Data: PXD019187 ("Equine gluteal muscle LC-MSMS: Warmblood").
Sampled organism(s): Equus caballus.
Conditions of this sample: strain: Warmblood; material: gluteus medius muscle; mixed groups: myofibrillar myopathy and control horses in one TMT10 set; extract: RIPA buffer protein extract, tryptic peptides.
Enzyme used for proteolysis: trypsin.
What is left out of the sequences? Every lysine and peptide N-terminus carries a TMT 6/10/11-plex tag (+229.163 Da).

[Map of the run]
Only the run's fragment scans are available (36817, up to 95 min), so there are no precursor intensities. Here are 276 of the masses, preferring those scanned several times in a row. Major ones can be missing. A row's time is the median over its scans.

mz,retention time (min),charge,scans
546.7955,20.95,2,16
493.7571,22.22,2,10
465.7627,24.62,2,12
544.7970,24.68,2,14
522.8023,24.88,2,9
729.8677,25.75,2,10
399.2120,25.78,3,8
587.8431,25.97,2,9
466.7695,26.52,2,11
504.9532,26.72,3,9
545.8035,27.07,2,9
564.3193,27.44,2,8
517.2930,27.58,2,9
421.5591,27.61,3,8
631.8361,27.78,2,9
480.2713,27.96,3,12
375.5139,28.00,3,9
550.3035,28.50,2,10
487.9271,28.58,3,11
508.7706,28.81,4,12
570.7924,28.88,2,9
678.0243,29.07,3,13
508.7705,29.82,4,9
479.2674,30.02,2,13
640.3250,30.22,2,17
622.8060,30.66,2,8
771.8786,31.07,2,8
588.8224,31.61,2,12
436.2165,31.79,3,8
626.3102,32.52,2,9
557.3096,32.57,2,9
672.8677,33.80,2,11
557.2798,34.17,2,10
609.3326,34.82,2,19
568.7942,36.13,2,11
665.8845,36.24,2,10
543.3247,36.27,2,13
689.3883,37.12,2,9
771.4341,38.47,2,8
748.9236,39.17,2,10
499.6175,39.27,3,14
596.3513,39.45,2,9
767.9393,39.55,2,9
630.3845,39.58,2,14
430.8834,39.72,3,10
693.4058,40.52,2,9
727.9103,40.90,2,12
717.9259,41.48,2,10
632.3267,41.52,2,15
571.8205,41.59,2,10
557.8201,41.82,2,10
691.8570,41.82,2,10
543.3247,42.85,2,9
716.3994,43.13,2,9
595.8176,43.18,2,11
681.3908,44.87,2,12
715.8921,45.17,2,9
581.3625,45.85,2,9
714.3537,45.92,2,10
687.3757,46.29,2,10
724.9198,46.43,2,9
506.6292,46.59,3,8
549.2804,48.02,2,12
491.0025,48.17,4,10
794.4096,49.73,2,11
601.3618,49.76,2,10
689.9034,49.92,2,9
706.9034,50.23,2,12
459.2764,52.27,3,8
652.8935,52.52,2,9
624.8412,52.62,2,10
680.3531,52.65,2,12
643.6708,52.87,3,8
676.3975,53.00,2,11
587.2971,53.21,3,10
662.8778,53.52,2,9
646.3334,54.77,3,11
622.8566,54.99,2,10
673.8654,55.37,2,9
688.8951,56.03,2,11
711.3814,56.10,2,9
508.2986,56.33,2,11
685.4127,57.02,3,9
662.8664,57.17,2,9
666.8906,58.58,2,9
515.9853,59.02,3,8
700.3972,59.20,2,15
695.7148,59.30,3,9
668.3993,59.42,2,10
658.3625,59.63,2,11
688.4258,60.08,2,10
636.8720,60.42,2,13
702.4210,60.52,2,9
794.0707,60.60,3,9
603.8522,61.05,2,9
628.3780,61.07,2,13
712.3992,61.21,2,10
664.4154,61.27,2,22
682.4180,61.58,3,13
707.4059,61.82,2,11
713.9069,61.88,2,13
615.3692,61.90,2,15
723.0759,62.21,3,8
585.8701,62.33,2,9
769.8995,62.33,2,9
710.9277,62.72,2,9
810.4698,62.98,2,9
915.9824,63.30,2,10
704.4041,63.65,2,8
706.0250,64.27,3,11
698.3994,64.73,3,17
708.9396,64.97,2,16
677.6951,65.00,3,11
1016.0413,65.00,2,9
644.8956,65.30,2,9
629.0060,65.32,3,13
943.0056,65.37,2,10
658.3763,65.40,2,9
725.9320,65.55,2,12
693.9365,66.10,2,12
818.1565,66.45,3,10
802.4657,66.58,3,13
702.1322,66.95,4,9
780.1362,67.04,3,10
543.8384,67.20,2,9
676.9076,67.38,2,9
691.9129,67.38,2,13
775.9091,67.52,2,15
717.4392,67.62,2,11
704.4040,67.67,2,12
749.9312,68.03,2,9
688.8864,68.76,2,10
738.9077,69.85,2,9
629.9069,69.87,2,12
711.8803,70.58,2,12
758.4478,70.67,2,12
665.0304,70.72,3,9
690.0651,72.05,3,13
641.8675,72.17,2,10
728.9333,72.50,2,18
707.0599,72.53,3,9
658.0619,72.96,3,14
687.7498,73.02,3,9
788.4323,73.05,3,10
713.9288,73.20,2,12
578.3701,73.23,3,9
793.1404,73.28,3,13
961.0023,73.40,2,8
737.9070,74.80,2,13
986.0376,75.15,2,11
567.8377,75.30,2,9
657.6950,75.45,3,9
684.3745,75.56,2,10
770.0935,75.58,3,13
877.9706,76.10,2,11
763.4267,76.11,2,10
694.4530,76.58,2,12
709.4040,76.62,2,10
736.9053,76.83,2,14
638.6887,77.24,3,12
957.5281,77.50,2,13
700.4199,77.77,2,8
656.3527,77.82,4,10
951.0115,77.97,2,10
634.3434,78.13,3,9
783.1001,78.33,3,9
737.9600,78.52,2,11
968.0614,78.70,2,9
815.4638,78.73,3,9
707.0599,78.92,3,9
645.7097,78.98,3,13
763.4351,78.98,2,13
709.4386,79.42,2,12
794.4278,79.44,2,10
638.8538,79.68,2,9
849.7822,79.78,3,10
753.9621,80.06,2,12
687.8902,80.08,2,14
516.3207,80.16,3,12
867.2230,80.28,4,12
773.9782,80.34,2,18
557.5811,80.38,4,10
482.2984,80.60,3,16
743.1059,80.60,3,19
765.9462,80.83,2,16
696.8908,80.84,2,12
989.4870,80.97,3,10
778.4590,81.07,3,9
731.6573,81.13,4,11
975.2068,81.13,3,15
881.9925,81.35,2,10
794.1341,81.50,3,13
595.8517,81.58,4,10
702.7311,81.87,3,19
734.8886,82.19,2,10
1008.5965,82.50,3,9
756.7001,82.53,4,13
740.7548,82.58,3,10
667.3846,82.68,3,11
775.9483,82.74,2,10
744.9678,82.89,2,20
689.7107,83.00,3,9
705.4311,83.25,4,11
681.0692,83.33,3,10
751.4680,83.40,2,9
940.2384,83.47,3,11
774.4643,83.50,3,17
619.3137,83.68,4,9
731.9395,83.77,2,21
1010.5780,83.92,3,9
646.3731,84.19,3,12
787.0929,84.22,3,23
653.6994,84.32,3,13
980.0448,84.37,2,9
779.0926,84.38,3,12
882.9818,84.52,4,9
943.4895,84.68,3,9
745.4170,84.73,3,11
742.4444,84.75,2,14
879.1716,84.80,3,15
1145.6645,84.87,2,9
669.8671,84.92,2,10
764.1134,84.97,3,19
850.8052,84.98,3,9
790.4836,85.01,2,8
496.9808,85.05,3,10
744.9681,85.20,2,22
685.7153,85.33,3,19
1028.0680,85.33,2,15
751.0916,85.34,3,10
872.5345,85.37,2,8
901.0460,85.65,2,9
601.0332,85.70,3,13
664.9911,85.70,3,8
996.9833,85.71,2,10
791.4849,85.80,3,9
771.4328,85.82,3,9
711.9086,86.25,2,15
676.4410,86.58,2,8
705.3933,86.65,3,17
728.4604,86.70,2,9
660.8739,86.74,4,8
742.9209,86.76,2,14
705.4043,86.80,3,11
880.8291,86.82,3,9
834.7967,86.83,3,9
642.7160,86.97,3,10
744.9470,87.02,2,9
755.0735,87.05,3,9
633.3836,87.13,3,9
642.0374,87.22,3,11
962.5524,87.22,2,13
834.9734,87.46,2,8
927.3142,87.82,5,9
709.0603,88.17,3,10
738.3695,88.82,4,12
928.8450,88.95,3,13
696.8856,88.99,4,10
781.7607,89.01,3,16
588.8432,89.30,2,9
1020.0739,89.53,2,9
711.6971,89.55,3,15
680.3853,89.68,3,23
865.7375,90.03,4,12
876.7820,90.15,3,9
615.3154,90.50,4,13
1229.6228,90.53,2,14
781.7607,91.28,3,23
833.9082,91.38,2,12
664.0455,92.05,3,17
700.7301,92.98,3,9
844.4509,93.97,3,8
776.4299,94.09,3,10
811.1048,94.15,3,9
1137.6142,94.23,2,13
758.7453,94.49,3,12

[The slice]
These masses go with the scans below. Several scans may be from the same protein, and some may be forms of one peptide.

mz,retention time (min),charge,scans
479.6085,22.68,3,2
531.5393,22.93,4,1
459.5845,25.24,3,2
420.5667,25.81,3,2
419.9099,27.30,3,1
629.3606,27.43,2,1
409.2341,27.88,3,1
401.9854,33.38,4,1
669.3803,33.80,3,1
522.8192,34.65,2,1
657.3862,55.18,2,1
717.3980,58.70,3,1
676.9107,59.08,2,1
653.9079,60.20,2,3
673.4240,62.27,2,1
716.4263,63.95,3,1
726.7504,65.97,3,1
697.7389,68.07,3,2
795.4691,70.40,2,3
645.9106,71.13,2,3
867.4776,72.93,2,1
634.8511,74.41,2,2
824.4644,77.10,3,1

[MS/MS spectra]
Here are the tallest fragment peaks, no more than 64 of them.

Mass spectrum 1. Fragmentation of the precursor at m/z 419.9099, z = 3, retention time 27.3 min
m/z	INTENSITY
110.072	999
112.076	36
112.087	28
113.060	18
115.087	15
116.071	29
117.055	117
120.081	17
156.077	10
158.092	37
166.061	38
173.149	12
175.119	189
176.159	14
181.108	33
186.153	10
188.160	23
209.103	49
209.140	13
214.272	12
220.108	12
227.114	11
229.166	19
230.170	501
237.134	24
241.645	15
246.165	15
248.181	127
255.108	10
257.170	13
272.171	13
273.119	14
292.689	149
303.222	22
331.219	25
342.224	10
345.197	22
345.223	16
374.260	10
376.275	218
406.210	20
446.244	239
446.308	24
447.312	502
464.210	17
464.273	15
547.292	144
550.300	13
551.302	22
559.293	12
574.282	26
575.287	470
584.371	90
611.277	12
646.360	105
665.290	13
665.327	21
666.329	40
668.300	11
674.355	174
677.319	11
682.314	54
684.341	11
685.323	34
Annotation: y1 = 376.275, y2 = 447.312, y3 = 584.371, y3 2+ = 292.689, y4 2+ = 342.224, b1 = 331.219, b2 = 446.244, b3 = 575.287, b4 = 674.355, b5 2+ = 406.210, a1 = 303.222, a3 = 547.292, a4 = 646.360, int(HA-CO) = 181.108, int(HA) = 209.103, int(VH-CO) = 209.140, int(VH) = 237.134, imm. H = 110.072, intact tag = 230.170
Proposed sequence: TDEVHAK
Match confidence: 0.99
Lower-ranked matches: none found

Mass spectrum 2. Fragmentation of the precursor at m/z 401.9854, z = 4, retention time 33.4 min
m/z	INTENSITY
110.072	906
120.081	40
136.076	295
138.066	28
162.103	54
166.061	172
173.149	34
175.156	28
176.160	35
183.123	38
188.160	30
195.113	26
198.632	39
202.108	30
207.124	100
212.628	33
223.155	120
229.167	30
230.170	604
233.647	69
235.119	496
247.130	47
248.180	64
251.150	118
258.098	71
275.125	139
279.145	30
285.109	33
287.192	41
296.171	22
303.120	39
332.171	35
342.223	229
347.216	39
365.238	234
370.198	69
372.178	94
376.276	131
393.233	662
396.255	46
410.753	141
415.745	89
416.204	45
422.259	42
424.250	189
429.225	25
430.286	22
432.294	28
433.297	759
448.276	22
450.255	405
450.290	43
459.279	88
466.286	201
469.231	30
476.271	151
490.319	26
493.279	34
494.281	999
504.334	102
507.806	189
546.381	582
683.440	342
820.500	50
Annotation: y1 = 376.276, y2 = 433.297, y3 = 546.381, y4 = 683.440, y4 2+ = 342.223, y5 = 820.500, y5 2+ = 410.753, y6 2+ = 459.279, y7 2+ = 507.806, b1 = 393.233, b2 = 494.281, b2-H2O = 476.271, a1 = 365.238, a2 = 466.286, int(PP) = 195.113, int(PH-CO) = 207.124, int(HL-CO) = 223.155, int(PH) = 235.119, int(HH-CO) = 247.130, int(HL) = 251.150, int(HH) = 275.125, int(PPH) = 332.171, int(PHH) = 372.178, int(PPPH) = 429.225, int(PPHH) = 469.231, imm. H = 110.072, imm. Y = 136.076, intact tag = 230.170
Proposed sequence: YTPPPHHLGK
Match confidence: 0.99
Lower-ranked matches: none found

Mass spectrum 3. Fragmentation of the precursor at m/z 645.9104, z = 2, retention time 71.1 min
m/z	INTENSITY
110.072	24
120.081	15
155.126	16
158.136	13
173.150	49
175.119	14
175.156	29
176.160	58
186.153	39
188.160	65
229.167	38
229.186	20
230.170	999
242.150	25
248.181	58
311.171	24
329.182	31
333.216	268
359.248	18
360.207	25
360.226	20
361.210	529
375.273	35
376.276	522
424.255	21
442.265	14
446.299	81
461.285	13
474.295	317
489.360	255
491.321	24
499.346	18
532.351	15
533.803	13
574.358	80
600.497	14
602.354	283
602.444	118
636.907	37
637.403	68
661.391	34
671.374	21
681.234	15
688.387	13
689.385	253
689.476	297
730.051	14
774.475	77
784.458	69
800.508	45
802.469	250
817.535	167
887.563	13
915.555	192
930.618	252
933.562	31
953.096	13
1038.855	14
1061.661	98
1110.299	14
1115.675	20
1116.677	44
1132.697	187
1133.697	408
Annotation: y1 = 376.276, y2 = 489.360, y3 = 602.444, y4 = 689.476, y5 = 817.535, y6 = 930.618, b1 = 361.210, b2 = 474.295, b3 = 602.354, b4 = 689.385, b5 = 802.469, b6 = 915.555, y1-NH3 = 359.248, y5-NH3 = 800.508, b4-H2O = 671.374, b5-H2O = 784.458, a1 = 333.216, a2 = 446.299, a3 = 574.358, a4 = 661.391, a5 = 774.475, a6 = 887.563, parent-H2O 2+ = 636.907, parent-NH3 2+ = 637.403, int(LQ) = 242.150, int(LQS-H2O) = 311.171, int(LQS) = 329.182, int(LQSL) = 442.265, intact tag = 230.170
Proposed sequence: MLQSLIK
Match confidence: 0.99
Lower-ranked matches: none found

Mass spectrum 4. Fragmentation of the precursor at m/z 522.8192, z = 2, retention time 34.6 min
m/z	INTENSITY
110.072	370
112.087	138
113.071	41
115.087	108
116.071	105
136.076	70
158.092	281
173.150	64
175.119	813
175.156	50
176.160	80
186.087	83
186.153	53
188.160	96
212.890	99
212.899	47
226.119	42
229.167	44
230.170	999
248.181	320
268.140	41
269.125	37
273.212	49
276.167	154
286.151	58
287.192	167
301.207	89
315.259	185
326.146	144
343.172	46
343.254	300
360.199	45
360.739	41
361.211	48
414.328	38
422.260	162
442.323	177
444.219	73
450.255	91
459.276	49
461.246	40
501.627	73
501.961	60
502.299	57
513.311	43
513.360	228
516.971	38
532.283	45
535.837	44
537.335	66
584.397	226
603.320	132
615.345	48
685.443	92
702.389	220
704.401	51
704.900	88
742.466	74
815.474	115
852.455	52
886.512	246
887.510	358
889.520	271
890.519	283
Annotation: y1 = 175.119, y3 = 360.199, y4 = 461.246, y5 = 532.283, y6 = 603.320, y7 = 702.389, b1 = 343.254, b2 = 442.323, b3 = 513.360, b4 = 584.397, b5 = 685.443, b6 = 742.466, y1-NH3 = 158.092, y2-NH3 = 286.151, y3-NH3 = 343.172, y4-NH3 = 444.219, a1 = 315.259, a2 = 414.328, imm. R-NH3 = 112.087, intact tag = 230.170
Proposed sequence: LVAATGQR
Match confidence: 0.99
Lower-ranked matches: none found

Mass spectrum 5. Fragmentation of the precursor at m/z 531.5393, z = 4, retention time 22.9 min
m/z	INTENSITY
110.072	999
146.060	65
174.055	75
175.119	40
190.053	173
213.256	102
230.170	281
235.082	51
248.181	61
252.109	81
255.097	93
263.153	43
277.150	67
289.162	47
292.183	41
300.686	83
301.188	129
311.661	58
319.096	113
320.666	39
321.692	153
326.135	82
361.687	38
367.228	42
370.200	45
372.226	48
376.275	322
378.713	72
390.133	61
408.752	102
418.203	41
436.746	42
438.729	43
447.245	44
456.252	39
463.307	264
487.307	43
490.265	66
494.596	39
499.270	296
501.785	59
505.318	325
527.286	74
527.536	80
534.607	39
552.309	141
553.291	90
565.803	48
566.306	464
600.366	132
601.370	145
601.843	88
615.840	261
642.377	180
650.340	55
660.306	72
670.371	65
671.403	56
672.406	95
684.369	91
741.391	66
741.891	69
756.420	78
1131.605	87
Annotation: y1 = 376.275, y2 = 505.318, y3 = 642.377, y3 2+ = 321.692, y4 = 756.420, y4 2+ = 378.713, y5 2+ = 447.245, b3 2+ = 408.752, b5 2+ = 501.785, b6 = 1131.605, b6 2+ = 566.306, b7 2+ = 615.840, b8 2+ = 684.369, b9 2+ = 741.391, b9 3+ = 494.596, y2-H2O = 487.307, y4-NH3 2+ = 370.200, y5-NH3 2+ = 438.729, parent-NH3 4+ = 527.286, int(HN) = 252.109, imm. H = 110.072, intact tag = 230.170, parent-NH3 4+ isotope = 527.536, b9 2+ isotope = 741.891
Proposed sequence: NKDEGEVHNHEK
Match confidence: 0.99
Lower-ranked matches: none found

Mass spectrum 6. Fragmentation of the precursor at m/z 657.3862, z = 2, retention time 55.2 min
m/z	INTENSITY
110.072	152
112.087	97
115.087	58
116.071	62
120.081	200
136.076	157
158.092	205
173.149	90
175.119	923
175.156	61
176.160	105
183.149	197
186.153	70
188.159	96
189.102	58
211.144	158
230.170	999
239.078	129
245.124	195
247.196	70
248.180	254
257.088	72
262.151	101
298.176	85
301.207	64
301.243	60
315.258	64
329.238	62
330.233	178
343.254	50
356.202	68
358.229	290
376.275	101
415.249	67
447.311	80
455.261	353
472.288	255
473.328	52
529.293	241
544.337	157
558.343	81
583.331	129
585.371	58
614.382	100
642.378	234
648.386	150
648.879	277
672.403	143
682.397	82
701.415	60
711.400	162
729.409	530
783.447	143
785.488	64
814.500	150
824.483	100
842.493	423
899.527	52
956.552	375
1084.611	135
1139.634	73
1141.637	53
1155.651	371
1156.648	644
Annotation: y1 = 175.119, y2 = 262.151, y4 = 472.288, y5 = 585.371, y6 = 672.403, y7 = 785.488, y8 = 899.527, y9 = 956.552, b1 = 358.229, b2 = 415.249, b3 = 529.293, b4 = 642.378, b5 = 729.409, b6 = 842.493, y1-NH3 = 158.092, y2-NH3 = 245.124, y4-NH3 = 455.261, b5-H2O = 711.400, b6-H2O = 824.483, a1 = 330.233, a4 = 614.382, a5 = 701.415, a6 = 814.500, parent-H2O 2+ = 648.386, parent-NH3 2+ = 648.879, int(LP-CO) = 183.149, int(LP) = 211.144, int(SLP) = 298.176, imm. R-NH3 = 112.087, intact tag = 230.170
Proposed sequence: QGNLSLPLSR
Match confidence: 0.99
Lower-ranked matches: none found

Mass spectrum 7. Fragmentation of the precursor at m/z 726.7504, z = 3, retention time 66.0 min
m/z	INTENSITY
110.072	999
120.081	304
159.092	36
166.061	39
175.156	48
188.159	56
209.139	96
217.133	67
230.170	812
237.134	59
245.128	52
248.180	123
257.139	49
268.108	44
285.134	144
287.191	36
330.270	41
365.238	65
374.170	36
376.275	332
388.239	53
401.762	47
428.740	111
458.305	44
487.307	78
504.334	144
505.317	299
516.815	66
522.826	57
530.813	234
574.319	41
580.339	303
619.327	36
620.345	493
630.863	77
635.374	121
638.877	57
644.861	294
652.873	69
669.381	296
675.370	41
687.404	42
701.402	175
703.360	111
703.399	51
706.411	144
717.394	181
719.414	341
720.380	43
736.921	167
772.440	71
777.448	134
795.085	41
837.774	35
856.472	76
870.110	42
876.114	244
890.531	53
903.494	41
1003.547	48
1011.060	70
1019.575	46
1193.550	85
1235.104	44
Annotation: y1 = 376.275, y2 = 504.334, y3 = 635.374, y4 = 706.411, y5 = 777.448, y6 = 890.531, y7 = 1019.575, b3 2+ = 401.762, b4 2+ = 458.305, b5 2+ = 522.826, b6 2+ = 580.339, b7 2+ = 644.861, b8 2+ = 701.402, b9 2+ = 736.921, b10 2+ = 772.440, y2-NH3 = 487.307, intact tag = 230.170
Proposed sequence: SKQLEDELAAMQK
Match confidence: 0.99
Lower-ranked matches: none found

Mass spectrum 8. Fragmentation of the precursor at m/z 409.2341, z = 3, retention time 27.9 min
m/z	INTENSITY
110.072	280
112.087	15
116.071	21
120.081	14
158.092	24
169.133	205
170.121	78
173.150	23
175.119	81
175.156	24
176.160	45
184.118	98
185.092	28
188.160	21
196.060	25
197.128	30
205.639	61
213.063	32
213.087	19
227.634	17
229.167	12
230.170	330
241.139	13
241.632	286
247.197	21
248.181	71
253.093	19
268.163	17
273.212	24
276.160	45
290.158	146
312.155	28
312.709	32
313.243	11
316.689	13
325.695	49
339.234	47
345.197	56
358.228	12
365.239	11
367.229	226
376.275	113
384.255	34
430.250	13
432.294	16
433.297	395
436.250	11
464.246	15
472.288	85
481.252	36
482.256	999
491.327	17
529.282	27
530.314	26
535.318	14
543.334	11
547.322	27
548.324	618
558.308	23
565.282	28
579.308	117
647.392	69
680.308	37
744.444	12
Annotation: y1 = 376.275, y2 = 433.297, y3 = 548.324, y4 = 647.392, y5 = 744.444, b1 = 367.229, b1 2+ = 184.118, b2 = 482.256, b2 2+ = 241.632, b3 = 579.308, b3 2+ = 290.158, y3-H2O = 530.314, b2-H2O = 464.246, a1 = 339.234, int(PV-CO) = 169.133, int(DP-CO) = 185.092, int(PV) = 197.128, int(DP) = 213.087, int(DPV) = 312.155, imm. H = 110.072, intact tag = 230.170
Proposed sequence: HDPVDGK
Match confidence: 0.99
Lower-ranked matches: none found

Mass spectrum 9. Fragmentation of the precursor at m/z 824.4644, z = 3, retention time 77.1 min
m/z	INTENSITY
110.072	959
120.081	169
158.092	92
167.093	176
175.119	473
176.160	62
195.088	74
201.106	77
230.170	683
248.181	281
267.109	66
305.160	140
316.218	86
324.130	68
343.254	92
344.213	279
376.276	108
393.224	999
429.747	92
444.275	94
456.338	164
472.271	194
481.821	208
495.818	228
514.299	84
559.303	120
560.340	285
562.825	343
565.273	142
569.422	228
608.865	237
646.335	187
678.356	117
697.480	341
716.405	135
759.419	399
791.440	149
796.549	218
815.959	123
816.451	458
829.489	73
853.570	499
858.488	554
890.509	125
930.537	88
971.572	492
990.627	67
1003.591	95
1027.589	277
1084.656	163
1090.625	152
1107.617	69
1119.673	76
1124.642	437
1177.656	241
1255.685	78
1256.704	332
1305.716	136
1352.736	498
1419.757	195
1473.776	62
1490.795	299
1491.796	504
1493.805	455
Annotation: y1 = 175.119, y7 = 716.405, y8 = 829.489, y9 = 930.537, y10 = 1027.589, y10 2+ = 514.299, y11 = 1124.642, y11 2+ = 562.825, y12 = 1255.685, y13 = 1352.736, b1 = 343.254, b2 = 456.338, b3 = 569.422, b4 = 697.480, b5 = 796.549, b6 = 853.570, b7 = 990.627, b7 2+ = 495.818, b8 = 1119.673, b8 2+ = 560.340, b9 2+ = 608.865, y1-NH3 = 158.092, y11-NH3 = 1107.617, int(GHE) = 324.130, imm. H = 110.072, intact tag = 230.170
Proposed sequence: LLIQVGHEPMPPTIGTNVLGR
Match confidence: 0.99
Lower-ranked matches: none found
Probable co-eluting peptide: NQSSLVLIGDAFR (2+), giving y3 = 393.224, b2 = 472.271, b3 = 559.303, y5 = 565.273, b4 = 646.335, y6 = 678.356, b5 = 759.419, y7 = 791.440, b6 = 858.488, y8 = 890.509, b7 = 971.572, y9 = 1003.591, b8 = 1084.656, y10 = 1090.625, y11 = 1177.656, b10 = 1256.704, y12 = 1305.716

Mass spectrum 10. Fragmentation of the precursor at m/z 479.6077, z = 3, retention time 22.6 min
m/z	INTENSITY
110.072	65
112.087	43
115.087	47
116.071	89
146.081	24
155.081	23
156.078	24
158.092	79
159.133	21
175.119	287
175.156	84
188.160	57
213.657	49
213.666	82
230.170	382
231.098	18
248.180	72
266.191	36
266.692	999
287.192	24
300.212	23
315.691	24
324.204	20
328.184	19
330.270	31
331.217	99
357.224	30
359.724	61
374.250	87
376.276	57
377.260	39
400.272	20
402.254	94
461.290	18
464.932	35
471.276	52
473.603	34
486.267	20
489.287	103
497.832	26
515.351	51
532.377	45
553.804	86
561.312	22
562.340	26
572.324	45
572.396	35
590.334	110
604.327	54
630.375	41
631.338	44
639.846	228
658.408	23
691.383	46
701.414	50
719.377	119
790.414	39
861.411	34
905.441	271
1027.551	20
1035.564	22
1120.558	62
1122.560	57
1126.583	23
Annotation: y1 = 175.119, y2 = 532.377, y2 2+ = 266.692, y3 2+ = 324.204, y4 2+ = 359.724, y7 = 1035.564, y8 2+ = 553.804, b1 = 331.217, b2 = 402.254, b3 = 489.287, b4 = 590.334, b5 = 719.377, b6 = 790.414, b7 = 905.441, y1-NH3 = 158.092, y2-NH3 = 515.351, y3-NH3 = 630.375, y3-NH3 2+ = 315.691, y4-NH3 = 701.414, b3-H2O = 471.276, b4-H2O = 572.324, a3 = 461.290, a4 = 562.340, a5 = 691.383, parent-H2O 3+ = 473.603, int(TE) = 231.098, imm. R-NH3 = 112.087, intact tag = 230.170
Proposed sequence: TASTEADKR
Match confidence: 0.99
Lower-ranked matches: none found

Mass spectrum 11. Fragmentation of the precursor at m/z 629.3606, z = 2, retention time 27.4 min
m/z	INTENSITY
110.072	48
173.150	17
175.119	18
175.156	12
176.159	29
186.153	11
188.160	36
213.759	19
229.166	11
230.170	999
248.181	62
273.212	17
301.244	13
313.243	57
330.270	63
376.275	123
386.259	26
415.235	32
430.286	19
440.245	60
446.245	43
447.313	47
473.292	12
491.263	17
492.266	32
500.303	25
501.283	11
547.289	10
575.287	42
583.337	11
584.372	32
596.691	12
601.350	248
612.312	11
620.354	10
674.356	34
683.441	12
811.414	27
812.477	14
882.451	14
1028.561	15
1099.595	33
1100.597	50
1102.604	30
The same neutral mass as scan 1, in a different charge state and at about the same time. Shared peaks include scan 1's b2, b3, b4, y1, y2 and y3.
Annotation: y1 = 376.275, y2 = 447.313, y3 = 584.372, y4 = 683.441, y5 = 812.477, b2 = 446.245, b3 = 575.287, b4 = 674.356, b5 = 811.414, b6 = 882.451, y2-NH3 = 430.286, a3 = 547.289, parent-H2O 2+ = 620.354, imm. H = 110.072, intact tag = 230.170
Proposed sequence: TDEVHAK
Match confidence: 0.99
Lower-ranked matches: none found

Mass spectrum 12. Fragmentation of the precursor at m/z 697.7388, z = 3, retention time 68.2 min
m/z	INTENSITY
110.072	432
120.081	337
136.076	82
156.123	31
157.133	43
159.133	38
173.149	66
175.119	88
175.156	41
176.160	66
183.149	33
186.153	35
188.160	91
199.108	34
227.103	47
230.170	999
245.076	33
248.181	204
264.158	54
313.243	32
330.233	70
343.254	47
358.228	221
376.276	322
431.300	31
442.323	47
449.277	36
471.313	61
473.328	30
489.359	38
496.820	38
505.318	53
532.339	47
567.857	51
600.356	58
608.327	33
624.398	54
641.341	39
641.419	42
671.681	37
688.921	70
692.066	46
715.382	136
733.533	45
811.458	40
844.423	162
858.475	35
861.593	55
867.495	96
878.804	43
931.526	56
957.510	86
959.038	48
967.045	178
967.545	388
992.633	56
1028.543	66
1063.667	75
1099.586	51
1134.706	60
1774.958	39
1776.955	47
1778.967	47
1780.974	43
Annotation: y1 = 376.276, y2 = 733.533, y3 = 861.593, y3 2+ = 431.300, y4 = 992.633, y4 2+ = 496.820, y5 = 1063.667, y5 2+ = 532.339, y6 = 1134.706, y6 2+ = 567.857, y7 2+ = 624.398, y8 2+ = 688.921, y11 2+ = 867.495, b1 = 358.228, b2 = 471.313, b3 = 600.356, b4 = 715.382, b5 = 844.423, b6 = 957.510, b7 = 1028.543, b8 = 1099.586, b11 2+ = 858.475, a1 = 330.233, parent-NH3 3+ = 692.066, intact tag = 230.170
Proposed sequence: QLEDELAAMQKK
Match confidence: 0.99
Lower-ranked matches: none found

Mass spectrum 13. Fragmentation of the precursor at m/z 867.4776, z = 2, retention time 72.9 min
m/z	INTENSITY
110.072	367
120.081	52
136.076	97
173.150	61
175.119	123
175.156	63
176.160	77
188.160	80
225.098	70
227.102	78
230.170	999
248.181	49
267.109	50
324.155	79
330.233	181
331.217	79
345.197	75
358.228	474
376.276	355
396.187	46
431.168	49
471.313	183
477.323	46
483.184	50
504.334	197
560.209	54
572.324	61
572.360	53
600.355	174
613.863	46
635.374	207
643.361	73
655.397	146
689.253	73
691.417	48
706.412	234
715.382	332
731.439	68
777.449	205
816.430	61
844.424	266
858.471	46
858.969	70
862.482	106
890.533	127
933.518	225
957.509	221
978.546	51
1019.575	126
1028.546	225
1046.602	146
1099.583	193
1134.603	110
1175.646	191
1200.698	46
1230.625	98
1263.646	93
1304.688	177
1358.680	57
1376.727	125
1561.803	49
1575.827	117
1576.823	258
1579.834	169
Against scan 12, the neutral mass is about 357.25 Da lighter. Recurring here: that scan's b2, b3, b4, b5, b6, b7, b8 and y1. Shifted by that mass: that scan's y3 to 504.334 (y2 here), y4 to 635.374 (y3 here), y5 to 706.412 (y4 here), y6 to 777.449 (y5 here).
Annotation: y1 = 376.276, y2 = 504.334, y3 = 635.374, y4 = 706.412, y5 = 777.449, y6 = 890.533, y7 = 1019.575, y8 = 1134.603, y9 = 1263.646, y10 = 1376.727, b1 = 358.228, b2 = 471.313, b3 = 600.355, b4 = 715.382, b5 = 844.424, b6 = 957.509, b7 = 1028.546, b8 = 1099.583, b9 = 1230.625, b10 = 1358.680, a1 = 330.233, a3 = 572.360, a5 = 816.430, parent-H2O 2+ = 858.471, parent-NH3 2+ = 858.969, intact tag = 230.170
Proposed sequence: QLEDELAAMQK
Match confidence: 0.99
Lower-ranked matches: none found

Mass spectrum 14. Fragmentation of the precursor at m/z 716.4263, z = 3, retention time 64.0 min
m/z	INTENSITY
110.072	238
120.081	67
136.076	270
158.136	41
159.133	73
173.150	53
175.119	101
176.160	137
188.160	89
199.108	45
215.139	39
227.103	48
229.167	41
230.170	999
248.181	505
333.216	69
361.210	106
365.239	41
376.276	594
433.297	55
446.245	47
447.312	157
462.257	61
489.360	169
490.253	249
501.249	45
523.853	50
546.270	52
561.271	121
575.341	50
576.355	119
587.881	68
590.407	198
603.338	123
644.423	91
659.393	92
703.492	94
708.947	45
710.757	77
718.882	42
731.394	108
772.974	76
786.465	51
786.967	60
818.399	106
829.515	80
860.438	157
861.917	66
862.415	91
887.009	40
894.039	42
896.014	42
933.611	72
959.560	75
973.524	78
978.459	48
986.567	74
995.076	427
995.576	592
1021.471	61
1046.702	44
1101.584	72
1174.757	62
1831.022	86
Annotation: y1 = 376.276, y2 = 447.312, y3 = 576.355, y4 = 933.611, y5 = 1046.702, y5 2+ = 523.853, y6 = 1174.757, y6 2+ = 587.881, y7 2+ = 644.423, y8 2+ = 708.947, y9 2+ = 772.974, y10 2+ = 829.515, y11 2+ = 894.039, b1 = 361.210, b2 = 490.253, b3 = 603.338, b4 = 731.394, b5 = 860.438, b6 = 973.524, b7 = 1101.584, b9 2+ = 786.465, a1 = 333.216, a2 = 462.257, a3 = 575.341, parent-NH3 3+ = 710.757, intact tag = 230.170, b9 2+ isotope = 786.967
Proposed sequence: MELQEIQLKEAK
Match confidence: 0.50
Lower-ranked matches: MEIQEIQLKEAK, probability 0.50

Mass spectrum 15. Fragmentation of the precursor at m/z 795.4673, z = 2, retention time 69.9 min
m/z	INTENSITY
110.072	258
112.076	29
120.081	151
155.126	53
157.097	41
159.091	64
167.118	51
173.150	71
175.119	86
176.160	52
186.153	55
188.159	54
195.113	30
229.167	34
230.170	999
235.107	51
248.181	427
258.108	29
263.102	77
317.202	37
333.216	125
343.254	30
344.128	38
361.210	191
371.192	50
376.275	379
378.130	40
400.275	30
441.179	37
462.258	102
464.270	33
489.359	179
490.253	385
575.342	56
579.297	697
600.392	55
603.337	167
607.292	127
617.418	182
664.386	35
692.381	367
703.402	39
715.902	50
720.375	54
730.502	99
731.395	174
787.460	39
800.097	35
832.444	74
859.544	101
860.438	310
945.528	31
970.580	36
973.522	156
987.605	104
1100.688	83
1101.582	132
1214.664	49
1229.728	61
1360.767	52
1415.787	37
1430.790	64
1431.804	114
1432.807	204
Annotation: y1 = 376.275, y2 = 489.359, y3 = 617.418, y4 = 730.502, y5 = 859.544, y6 = 987.605, y7 = 1100.688, y8 = 1229.728, b1 = 361.210, b2 = 490.253, b3 = 603.337, b4 = 731.395, b5 = 860.438, b6 = 973.522, b7 = 1101.582, b8 = 1214.664, y3-NH3 = 600.392, y6-NH3 = 970.580, a1 = 333.216, a2 = 462.258, a3 = 575.342, a4 = 703.402, a5 = 832.444, a6 = 945.528, int(ELQ) = 371.192, intact tag = 230.170
Proposed sequence: MELQEIQLK
Match confidence: 0.50
Lower-ranked matches: MEIQEIQLK, probability 0.50

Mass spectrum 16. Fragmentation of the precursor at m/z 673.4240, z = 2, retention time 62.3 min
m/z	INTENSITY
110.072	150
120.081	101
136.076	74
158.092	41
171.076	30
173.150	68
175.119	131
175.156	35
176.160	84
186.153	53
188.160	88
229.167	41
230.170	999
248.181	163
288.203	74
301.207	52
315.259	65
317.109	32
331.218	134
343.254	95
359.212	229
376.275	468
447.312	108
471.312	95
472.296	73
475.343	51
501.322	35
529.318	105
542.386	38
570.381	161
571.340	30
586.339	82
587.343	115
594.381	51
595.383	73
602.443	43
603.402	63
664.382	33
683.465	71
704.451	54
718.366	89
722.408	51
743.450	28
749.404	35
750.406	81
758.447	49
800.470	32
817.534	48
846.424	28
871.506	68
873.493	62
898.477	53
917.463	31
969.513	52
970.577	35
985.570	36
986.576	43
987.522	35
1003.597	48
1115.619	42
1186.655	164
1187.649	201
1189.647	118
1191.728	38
Annotation: y1 = 376.275, y2 = 475.343, y4 = 603.402, y5 = 704.451, y6 = 817.534, y8 = 1003.597, b1 = 343.254, b3 = 529.318, b5 = 743.450, b6 = 800.470, b7 = 871.506, b8 = 970.577, y8-NH3 = 986.576, a1 = 315.259, a3 = 501.322, intact tag = 230.170
Proposed sequence: LGELTGAVK
Match confidence: 0.99
Lower-ranked matches: none found

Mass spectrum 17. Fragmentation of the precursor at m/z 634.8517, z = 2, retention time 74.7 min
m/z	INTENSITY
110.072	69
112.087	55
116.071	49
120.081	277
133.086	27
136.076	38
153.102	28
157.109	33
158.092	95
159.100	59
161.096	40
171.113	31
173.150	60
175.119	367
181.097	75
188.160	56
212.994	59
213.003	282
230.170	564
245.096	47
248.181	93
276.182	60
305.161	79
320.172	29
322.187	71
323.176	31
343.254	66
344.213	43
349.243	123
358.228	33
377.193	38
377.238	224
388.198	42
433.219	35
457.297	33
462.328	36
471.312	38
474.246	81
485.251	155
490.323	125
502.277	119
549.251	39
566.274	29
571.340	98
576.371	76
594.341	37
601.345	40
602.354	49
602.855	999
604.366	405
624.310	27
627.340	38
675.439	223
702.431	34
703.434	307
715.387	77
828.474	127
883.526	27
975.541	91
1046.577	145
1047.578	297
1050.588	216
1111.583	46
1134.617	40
Annotation: y1 = 175.119, y2 = 322.187, y4 = 566.274, b1 = 377.238, b2 = 490.323, b3 = 604.366, b4 = 703.434, y1-H2O = 157.109, y1-NH3 = 158.092, y2-NH3 = 305.161, y4-CH4SO = 502.277, y4-NH3 = 549.251, y5-CH4SO = 601.345, y6-CH4SO = 715.387, y7-CH4SO = 828.474, b6-CH4SO = 883.526, a1 = 349.243, a2 = 462.328, a3 = 576.371, a4 = 675.439, parent-CH4SO 2+ = 602.855, imm. R-NH3 = 112.087, imm. F = 120.081, intact tag = 230.170
Proposed sequence: FLNVPM(ox)FR
Match confidence: 0.99
Lower-ranked matches: none found

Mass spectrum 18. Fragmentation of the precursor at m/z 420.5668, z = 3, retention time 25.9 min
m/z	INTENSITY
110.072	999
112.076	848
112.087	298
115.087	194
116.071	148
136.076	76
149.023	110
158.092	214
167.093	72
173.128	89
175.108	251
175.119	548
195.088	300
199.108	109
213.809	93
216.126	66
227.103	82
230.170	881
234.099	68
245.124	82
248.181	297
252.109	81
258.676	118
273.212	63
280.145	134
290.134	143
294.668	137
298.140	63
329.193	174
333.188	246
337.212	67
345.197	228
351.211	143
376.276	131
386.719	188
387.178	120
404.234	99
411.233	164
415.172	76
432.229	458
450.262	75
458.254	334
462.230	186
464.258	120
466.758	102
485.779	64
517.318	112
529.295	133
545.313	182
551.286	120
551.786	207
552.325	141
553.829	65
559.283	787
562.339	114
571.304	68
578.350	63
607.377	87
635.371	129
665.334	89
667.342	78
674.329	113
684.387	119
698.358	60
Annotation: y1 = 175.119, y3 = 333.188, y4 = 462.230, y5 = 559.283, y5 2+ = 280.145, y8 2+ = 458.254, b1 = 345.197, b2 = 432.229, b3 = 545.313, b4 2+ = 351.211, b6 2+ = 464.258, y1-NH3 = 158.092, y2-NH3 = 245.124, y6-NH3 = 698.358, b4-NH3 = 684.387, a2 = 404.234, a3 = 517.318, int(PEA) = 298.140, imm. R-NH3 = 112.087, intact tag = 230.170
Proposed sequence: DSLRPEASR
Match confidence: 0.99
Lower-ranked matches: none found

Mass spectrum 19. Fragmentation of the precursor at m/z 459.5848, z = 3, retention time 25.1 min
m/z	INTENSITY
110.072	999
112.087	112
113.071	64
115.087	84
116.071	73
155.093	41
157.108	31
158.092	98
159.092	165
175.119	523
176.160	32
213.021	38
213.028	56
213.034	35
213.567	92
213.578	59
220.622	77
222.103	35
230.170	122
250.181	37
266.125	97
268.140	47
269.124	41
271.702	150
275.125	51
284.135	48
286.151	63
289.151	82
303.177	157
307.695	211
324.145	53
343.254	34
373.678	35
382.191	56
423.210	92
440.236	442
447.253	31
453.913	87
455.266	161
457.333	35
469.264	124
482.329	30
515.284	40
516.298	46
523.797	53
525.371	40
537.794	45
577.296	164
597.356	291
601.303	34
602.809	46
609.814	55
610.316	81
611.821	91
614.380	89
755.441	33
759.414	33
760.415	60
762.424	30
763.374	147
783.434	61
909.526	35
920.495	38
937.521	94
Annotation: y1 = 175.119, y2 = 303.177, b1 = 343.254, b2 2+ = 250.181, b3 = 614.380, b3 2+ = 307.695, y1-H2O = 157.108, y1-NH3 = 158.092, y2-NH3 = 286.151, b2-NH3 = 482.329, b3-NH3 = 597.356, imm. R-NH3 = 112.087, intact tag = 230.170
Proposed sequence: LRDGASNMQR
Match confidence: 0.50
Lower-ranked matches: anything else, probability 0.50

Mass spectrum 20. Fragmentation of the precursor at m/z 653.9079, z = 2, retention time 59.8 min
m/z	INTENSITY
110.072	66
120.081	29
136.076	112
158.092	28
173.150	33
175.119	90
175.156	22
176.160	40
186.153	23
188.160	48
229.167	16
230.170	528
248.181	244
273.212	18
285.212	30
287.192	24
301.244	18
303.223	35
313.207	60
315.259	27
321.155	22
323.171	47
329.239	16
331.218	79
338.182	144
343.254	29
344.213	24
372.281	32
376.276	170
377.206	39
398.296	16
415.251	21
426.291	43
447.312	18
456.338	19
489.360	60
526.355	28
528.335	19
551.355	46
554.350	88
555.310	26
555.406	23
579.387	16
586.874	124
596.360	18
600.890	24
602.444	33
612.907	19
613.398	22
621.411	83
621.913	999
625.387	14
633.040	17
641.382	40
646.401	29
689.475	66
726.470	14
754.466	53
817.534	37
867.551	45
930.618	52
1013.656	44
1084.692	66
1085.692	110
Against scan 3, the neutral mass is about 16.00 Da heavier. Recurring here: scan 3's y1, y2, y3, y4, y5 and y6. Moved by the same mass: that scan's b1 to 377.206.
Annotation: y1 = 376.276, y2 = 489.360, y3 = 602.444, y4 = 689.475, y5 = 817.534, y6 = 930.618, b1 = 377.206, b2-CH4SO = 426.291, b3-CH4SO = 554.350, b4-CH4SO = 641.382, b5-CH4SO = 754.466, b6-CH4SO = 867.551, parent-CH4SO 2+ = 621.913, intact tag = 230.170
Proposed sequence: M(ox)LQSLIK
Match confidence: 0.90
Lower-ranked matches: none found

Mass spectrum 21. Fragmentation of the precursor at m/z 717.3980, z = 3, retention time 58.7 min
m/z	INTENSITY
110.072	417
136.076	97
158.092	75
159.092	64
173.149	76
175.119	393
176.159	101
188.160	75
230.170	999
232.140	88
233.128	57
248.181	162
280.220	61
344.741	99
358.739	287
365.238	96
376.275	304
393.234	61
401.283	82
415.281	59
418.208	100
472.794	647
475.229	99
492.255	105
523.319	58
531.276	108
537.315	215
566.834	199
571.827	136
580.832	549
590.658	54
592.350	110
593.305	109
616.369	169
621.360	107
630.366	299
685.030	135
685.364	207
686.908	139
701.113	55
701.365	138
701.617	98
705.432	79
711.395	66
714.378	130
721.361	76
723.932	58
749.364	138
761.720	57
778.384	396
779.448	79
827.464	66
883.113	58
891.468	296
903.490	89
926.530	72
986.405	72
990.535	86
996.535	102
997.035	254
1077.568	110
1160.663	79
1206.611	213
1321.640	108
Annotation: y1 = 175.119, y4 = 492.255, y5 = 593.305, y6 = 721.361, y7 = 778.384, y8 = 891.468, y9 = 990.535, y10 = 1077.568, y11 = 1206.611, y12 = 1321.640, b2 2+ = 358.739, b3 2+ = 415.281, b4 2+ = 472.794, b5 2+ = 537.315, b6 = 1160.663, b6 2+ = 580.832, b7 2+ = 630.366, b8 2+ = 686.908, b10 2+ = 779.448, y1-NH3 = 158.092, y3-NH3 = 418.208, y4-NH3 = 475.229, b6-H2O 2+ = 571.827, b7-H2O 2+ = 621.360, parent-H2O 3+ = 711.395, imm. Y = 136.076, intact tag = 230.170
Proposed sequence: KEIDESVLGQTGPYR
Match confidence: 0.99
Lower-ranked matches: none found

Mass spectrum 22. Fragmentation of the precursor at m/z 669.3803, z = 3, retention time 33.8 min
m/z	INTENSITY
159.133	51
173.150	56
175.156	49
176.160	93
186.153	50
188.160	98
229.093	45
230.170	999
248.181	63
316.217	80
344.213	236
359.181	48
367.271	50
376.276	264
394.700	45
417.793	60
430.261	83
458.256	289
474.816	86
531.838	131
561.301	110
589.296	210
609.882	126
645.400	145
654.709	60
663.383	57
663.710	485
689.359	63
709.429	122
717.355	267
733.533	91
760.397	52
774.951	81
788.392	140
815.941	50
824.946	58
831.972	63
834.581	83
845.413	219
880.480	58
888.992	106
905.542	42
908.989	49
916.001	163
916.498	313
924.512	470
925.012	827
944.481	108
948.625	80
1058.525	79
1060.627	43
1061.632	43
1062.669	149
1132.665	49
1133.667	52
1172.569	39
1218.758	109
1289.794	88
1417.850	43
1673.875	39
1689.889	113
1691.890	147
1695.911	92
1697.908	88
Annotation: y1 = 376.276, y2 = 733.533, y2 2+ = 367.271, y3 = 834.581, y3 2+ = 417.793, y4 = 948.625, y4 2+ = 474.816, y5 = 1062.669, y5 2+ = 531.838, y7 = 1218.758, y7 2+ = 609.882, y8 = 1289.794, y8 2+ = 645.400, y9 = 1417.850, y9 2+ = 709.429, y10 2+ = 774.951, y11 2+ = 831.972, b1 = 344.213, b2 = 458.256, b3 = 589.296, b4 = 717.355, b5 = 788.392, b6 = 845.413, b7 = 944.481, b8 = 1058.525, b9 = 1172.569, b11 2+ = 815.941, a1 = 316.217, a2 = 430.261, a3 = 561.301, a4 = 689.359, a5 = 760.397, a7 = 916.498, parent-H2O 3+ = 663.383, parent-NH3 3+ = 663.710, int(NN) = 229.093, intact tag = 230.170
Proposed sequence: NNMQAGVNNTKK
Match confidence: 0.99
Lower-ranked matches: none found

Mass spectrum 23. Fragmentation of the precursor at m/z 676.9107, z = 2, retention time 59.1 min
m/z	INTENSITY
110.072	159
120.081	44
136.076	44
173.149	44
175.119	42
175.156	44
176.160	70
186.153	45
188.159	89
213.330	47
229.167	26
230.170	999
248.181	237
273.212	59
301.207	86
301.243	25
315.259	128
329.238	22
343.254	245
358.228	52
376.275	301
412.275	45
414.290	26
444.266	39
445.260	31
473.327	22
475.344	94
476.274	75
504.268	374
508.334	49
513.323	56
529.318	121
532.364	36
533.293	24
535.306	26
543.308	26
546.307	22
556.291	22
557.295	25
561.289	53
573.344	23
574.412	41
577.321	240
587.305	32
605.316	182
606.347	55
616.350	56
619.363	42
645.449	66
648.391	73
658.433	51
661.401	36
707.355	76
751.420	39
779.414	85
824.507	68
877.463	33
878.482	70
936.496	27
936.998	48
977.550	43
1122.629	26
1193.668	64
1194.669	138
Annotation: y1 = 376.275, y2 = 475.344, y3 = 574.412, y5 = 824.507, b1 = 301.207, b2 = 414.290, b3 = 529.318, b4 = 616.350, b5 = 779.414, b6 = 878.482, b7 = 977.550, a1 = 273.212, a5 = 751.420, imm. Y = 136.076, intact tag = 230.170
Proposed sequence: ALDSYVVK
Match confidence: 0.99
Lower-ranked matches: none found

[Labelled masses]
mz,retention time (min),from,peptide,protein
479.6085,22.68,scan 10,TASTEADKR,THOP1
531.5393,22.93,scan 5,NKDEGEVHNHEK,MICU1
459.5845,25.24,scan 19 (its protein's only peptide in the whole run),LRDGASNMQR (uncertain),"RIPOR3, if the peptide is right (rests on one peptide)"
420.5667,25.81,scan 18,DSLRPEASR,THOP1
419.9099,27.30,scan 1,TDEVHAK,DDX1
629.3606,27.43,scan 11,TDEVHAK,DDX1
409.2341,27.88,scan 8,HDPVDGK,MICU1
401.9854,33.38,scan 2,YTPPPHHLGK,NADH dehydrogenase [ubiquinone] iron-sulfur protein 5 (A0A9L0T777)
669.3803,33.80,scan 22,NNMQAGVNNTKK,NDUFS4
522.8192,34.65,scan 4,LVAATGQR,DECR2
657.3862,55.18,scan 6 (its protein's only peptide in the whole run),QGNLSLPLSR,NADK2 (rests on one peptide)
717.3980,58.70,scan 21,KEIDESVLGQTGPYR,TIMM44
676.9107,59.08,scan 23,ALDSYVVK,DDX1
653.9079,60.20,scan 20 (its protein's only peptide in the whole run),M(ox)LQSLIK,ATP synthase membrane subunit 6.8PL (A0A9L0SF58) (rests on one peptide)
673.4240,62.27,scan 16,LGELTGAVK,TIMM44
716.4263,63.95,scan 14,MELQEIQLKEAK (I or L uncertain),TPM3
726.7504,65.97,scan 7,SKQLEDELAAMQK,TPM3
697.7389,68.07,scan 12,QLEDELAAMQKK,TPM3
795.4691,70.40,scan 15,MELQEIQLK (I or L uncertain),TPM3
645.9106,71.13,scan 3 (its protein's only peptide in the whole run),MLQSLIK,ATP synthase membrane subunit 6.8PL (A0A9L0SF58) (rests on one peptide)
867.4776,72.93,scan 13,QLEDELAAMQK,TPM3
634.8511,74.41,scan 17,FLNVPM(ox)FR,XPO1
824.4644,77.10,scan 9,LLIQVGHEPMPPTIGTNVLGR,MTCH1

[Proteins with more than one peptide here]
- Scans 1, 11 and 23: 2 peptides of ATP-dependent RNA helicase (DDX1, A0A5F5PUY6). These scans cover residues 326-333 and 531-537 of its 805 residues.
- Scans 5 and 8: 2 peptides of Calcium uptake protein 1, mitochondrial (MICU1, A0A9L0SP74). These scans cover residues 76-87 and 375-381 of its 536 residues.
- Scans 7, 12, 13, 14 and 15: 5 peptides of Nucleoporin 210 like (TPM3, A0A5F5PGV6). These scans cover residues 37-50 and 142-153 of its 285 residues.
- Scans 10 and 18: 2 peptides of Thimet oligopeptidase (THOP1, A0A9L0TP23). These scans cover residues 128-136 and 164-172 of its 719 residues.
- Scans 16 and 21: 2 peptides of Mitochondrial import inner membrane translocase subunit TIM44 (TIMM44, A0A3Q2KZ77). These scans cover residues 162-170 and 228-242 of its 492 residues.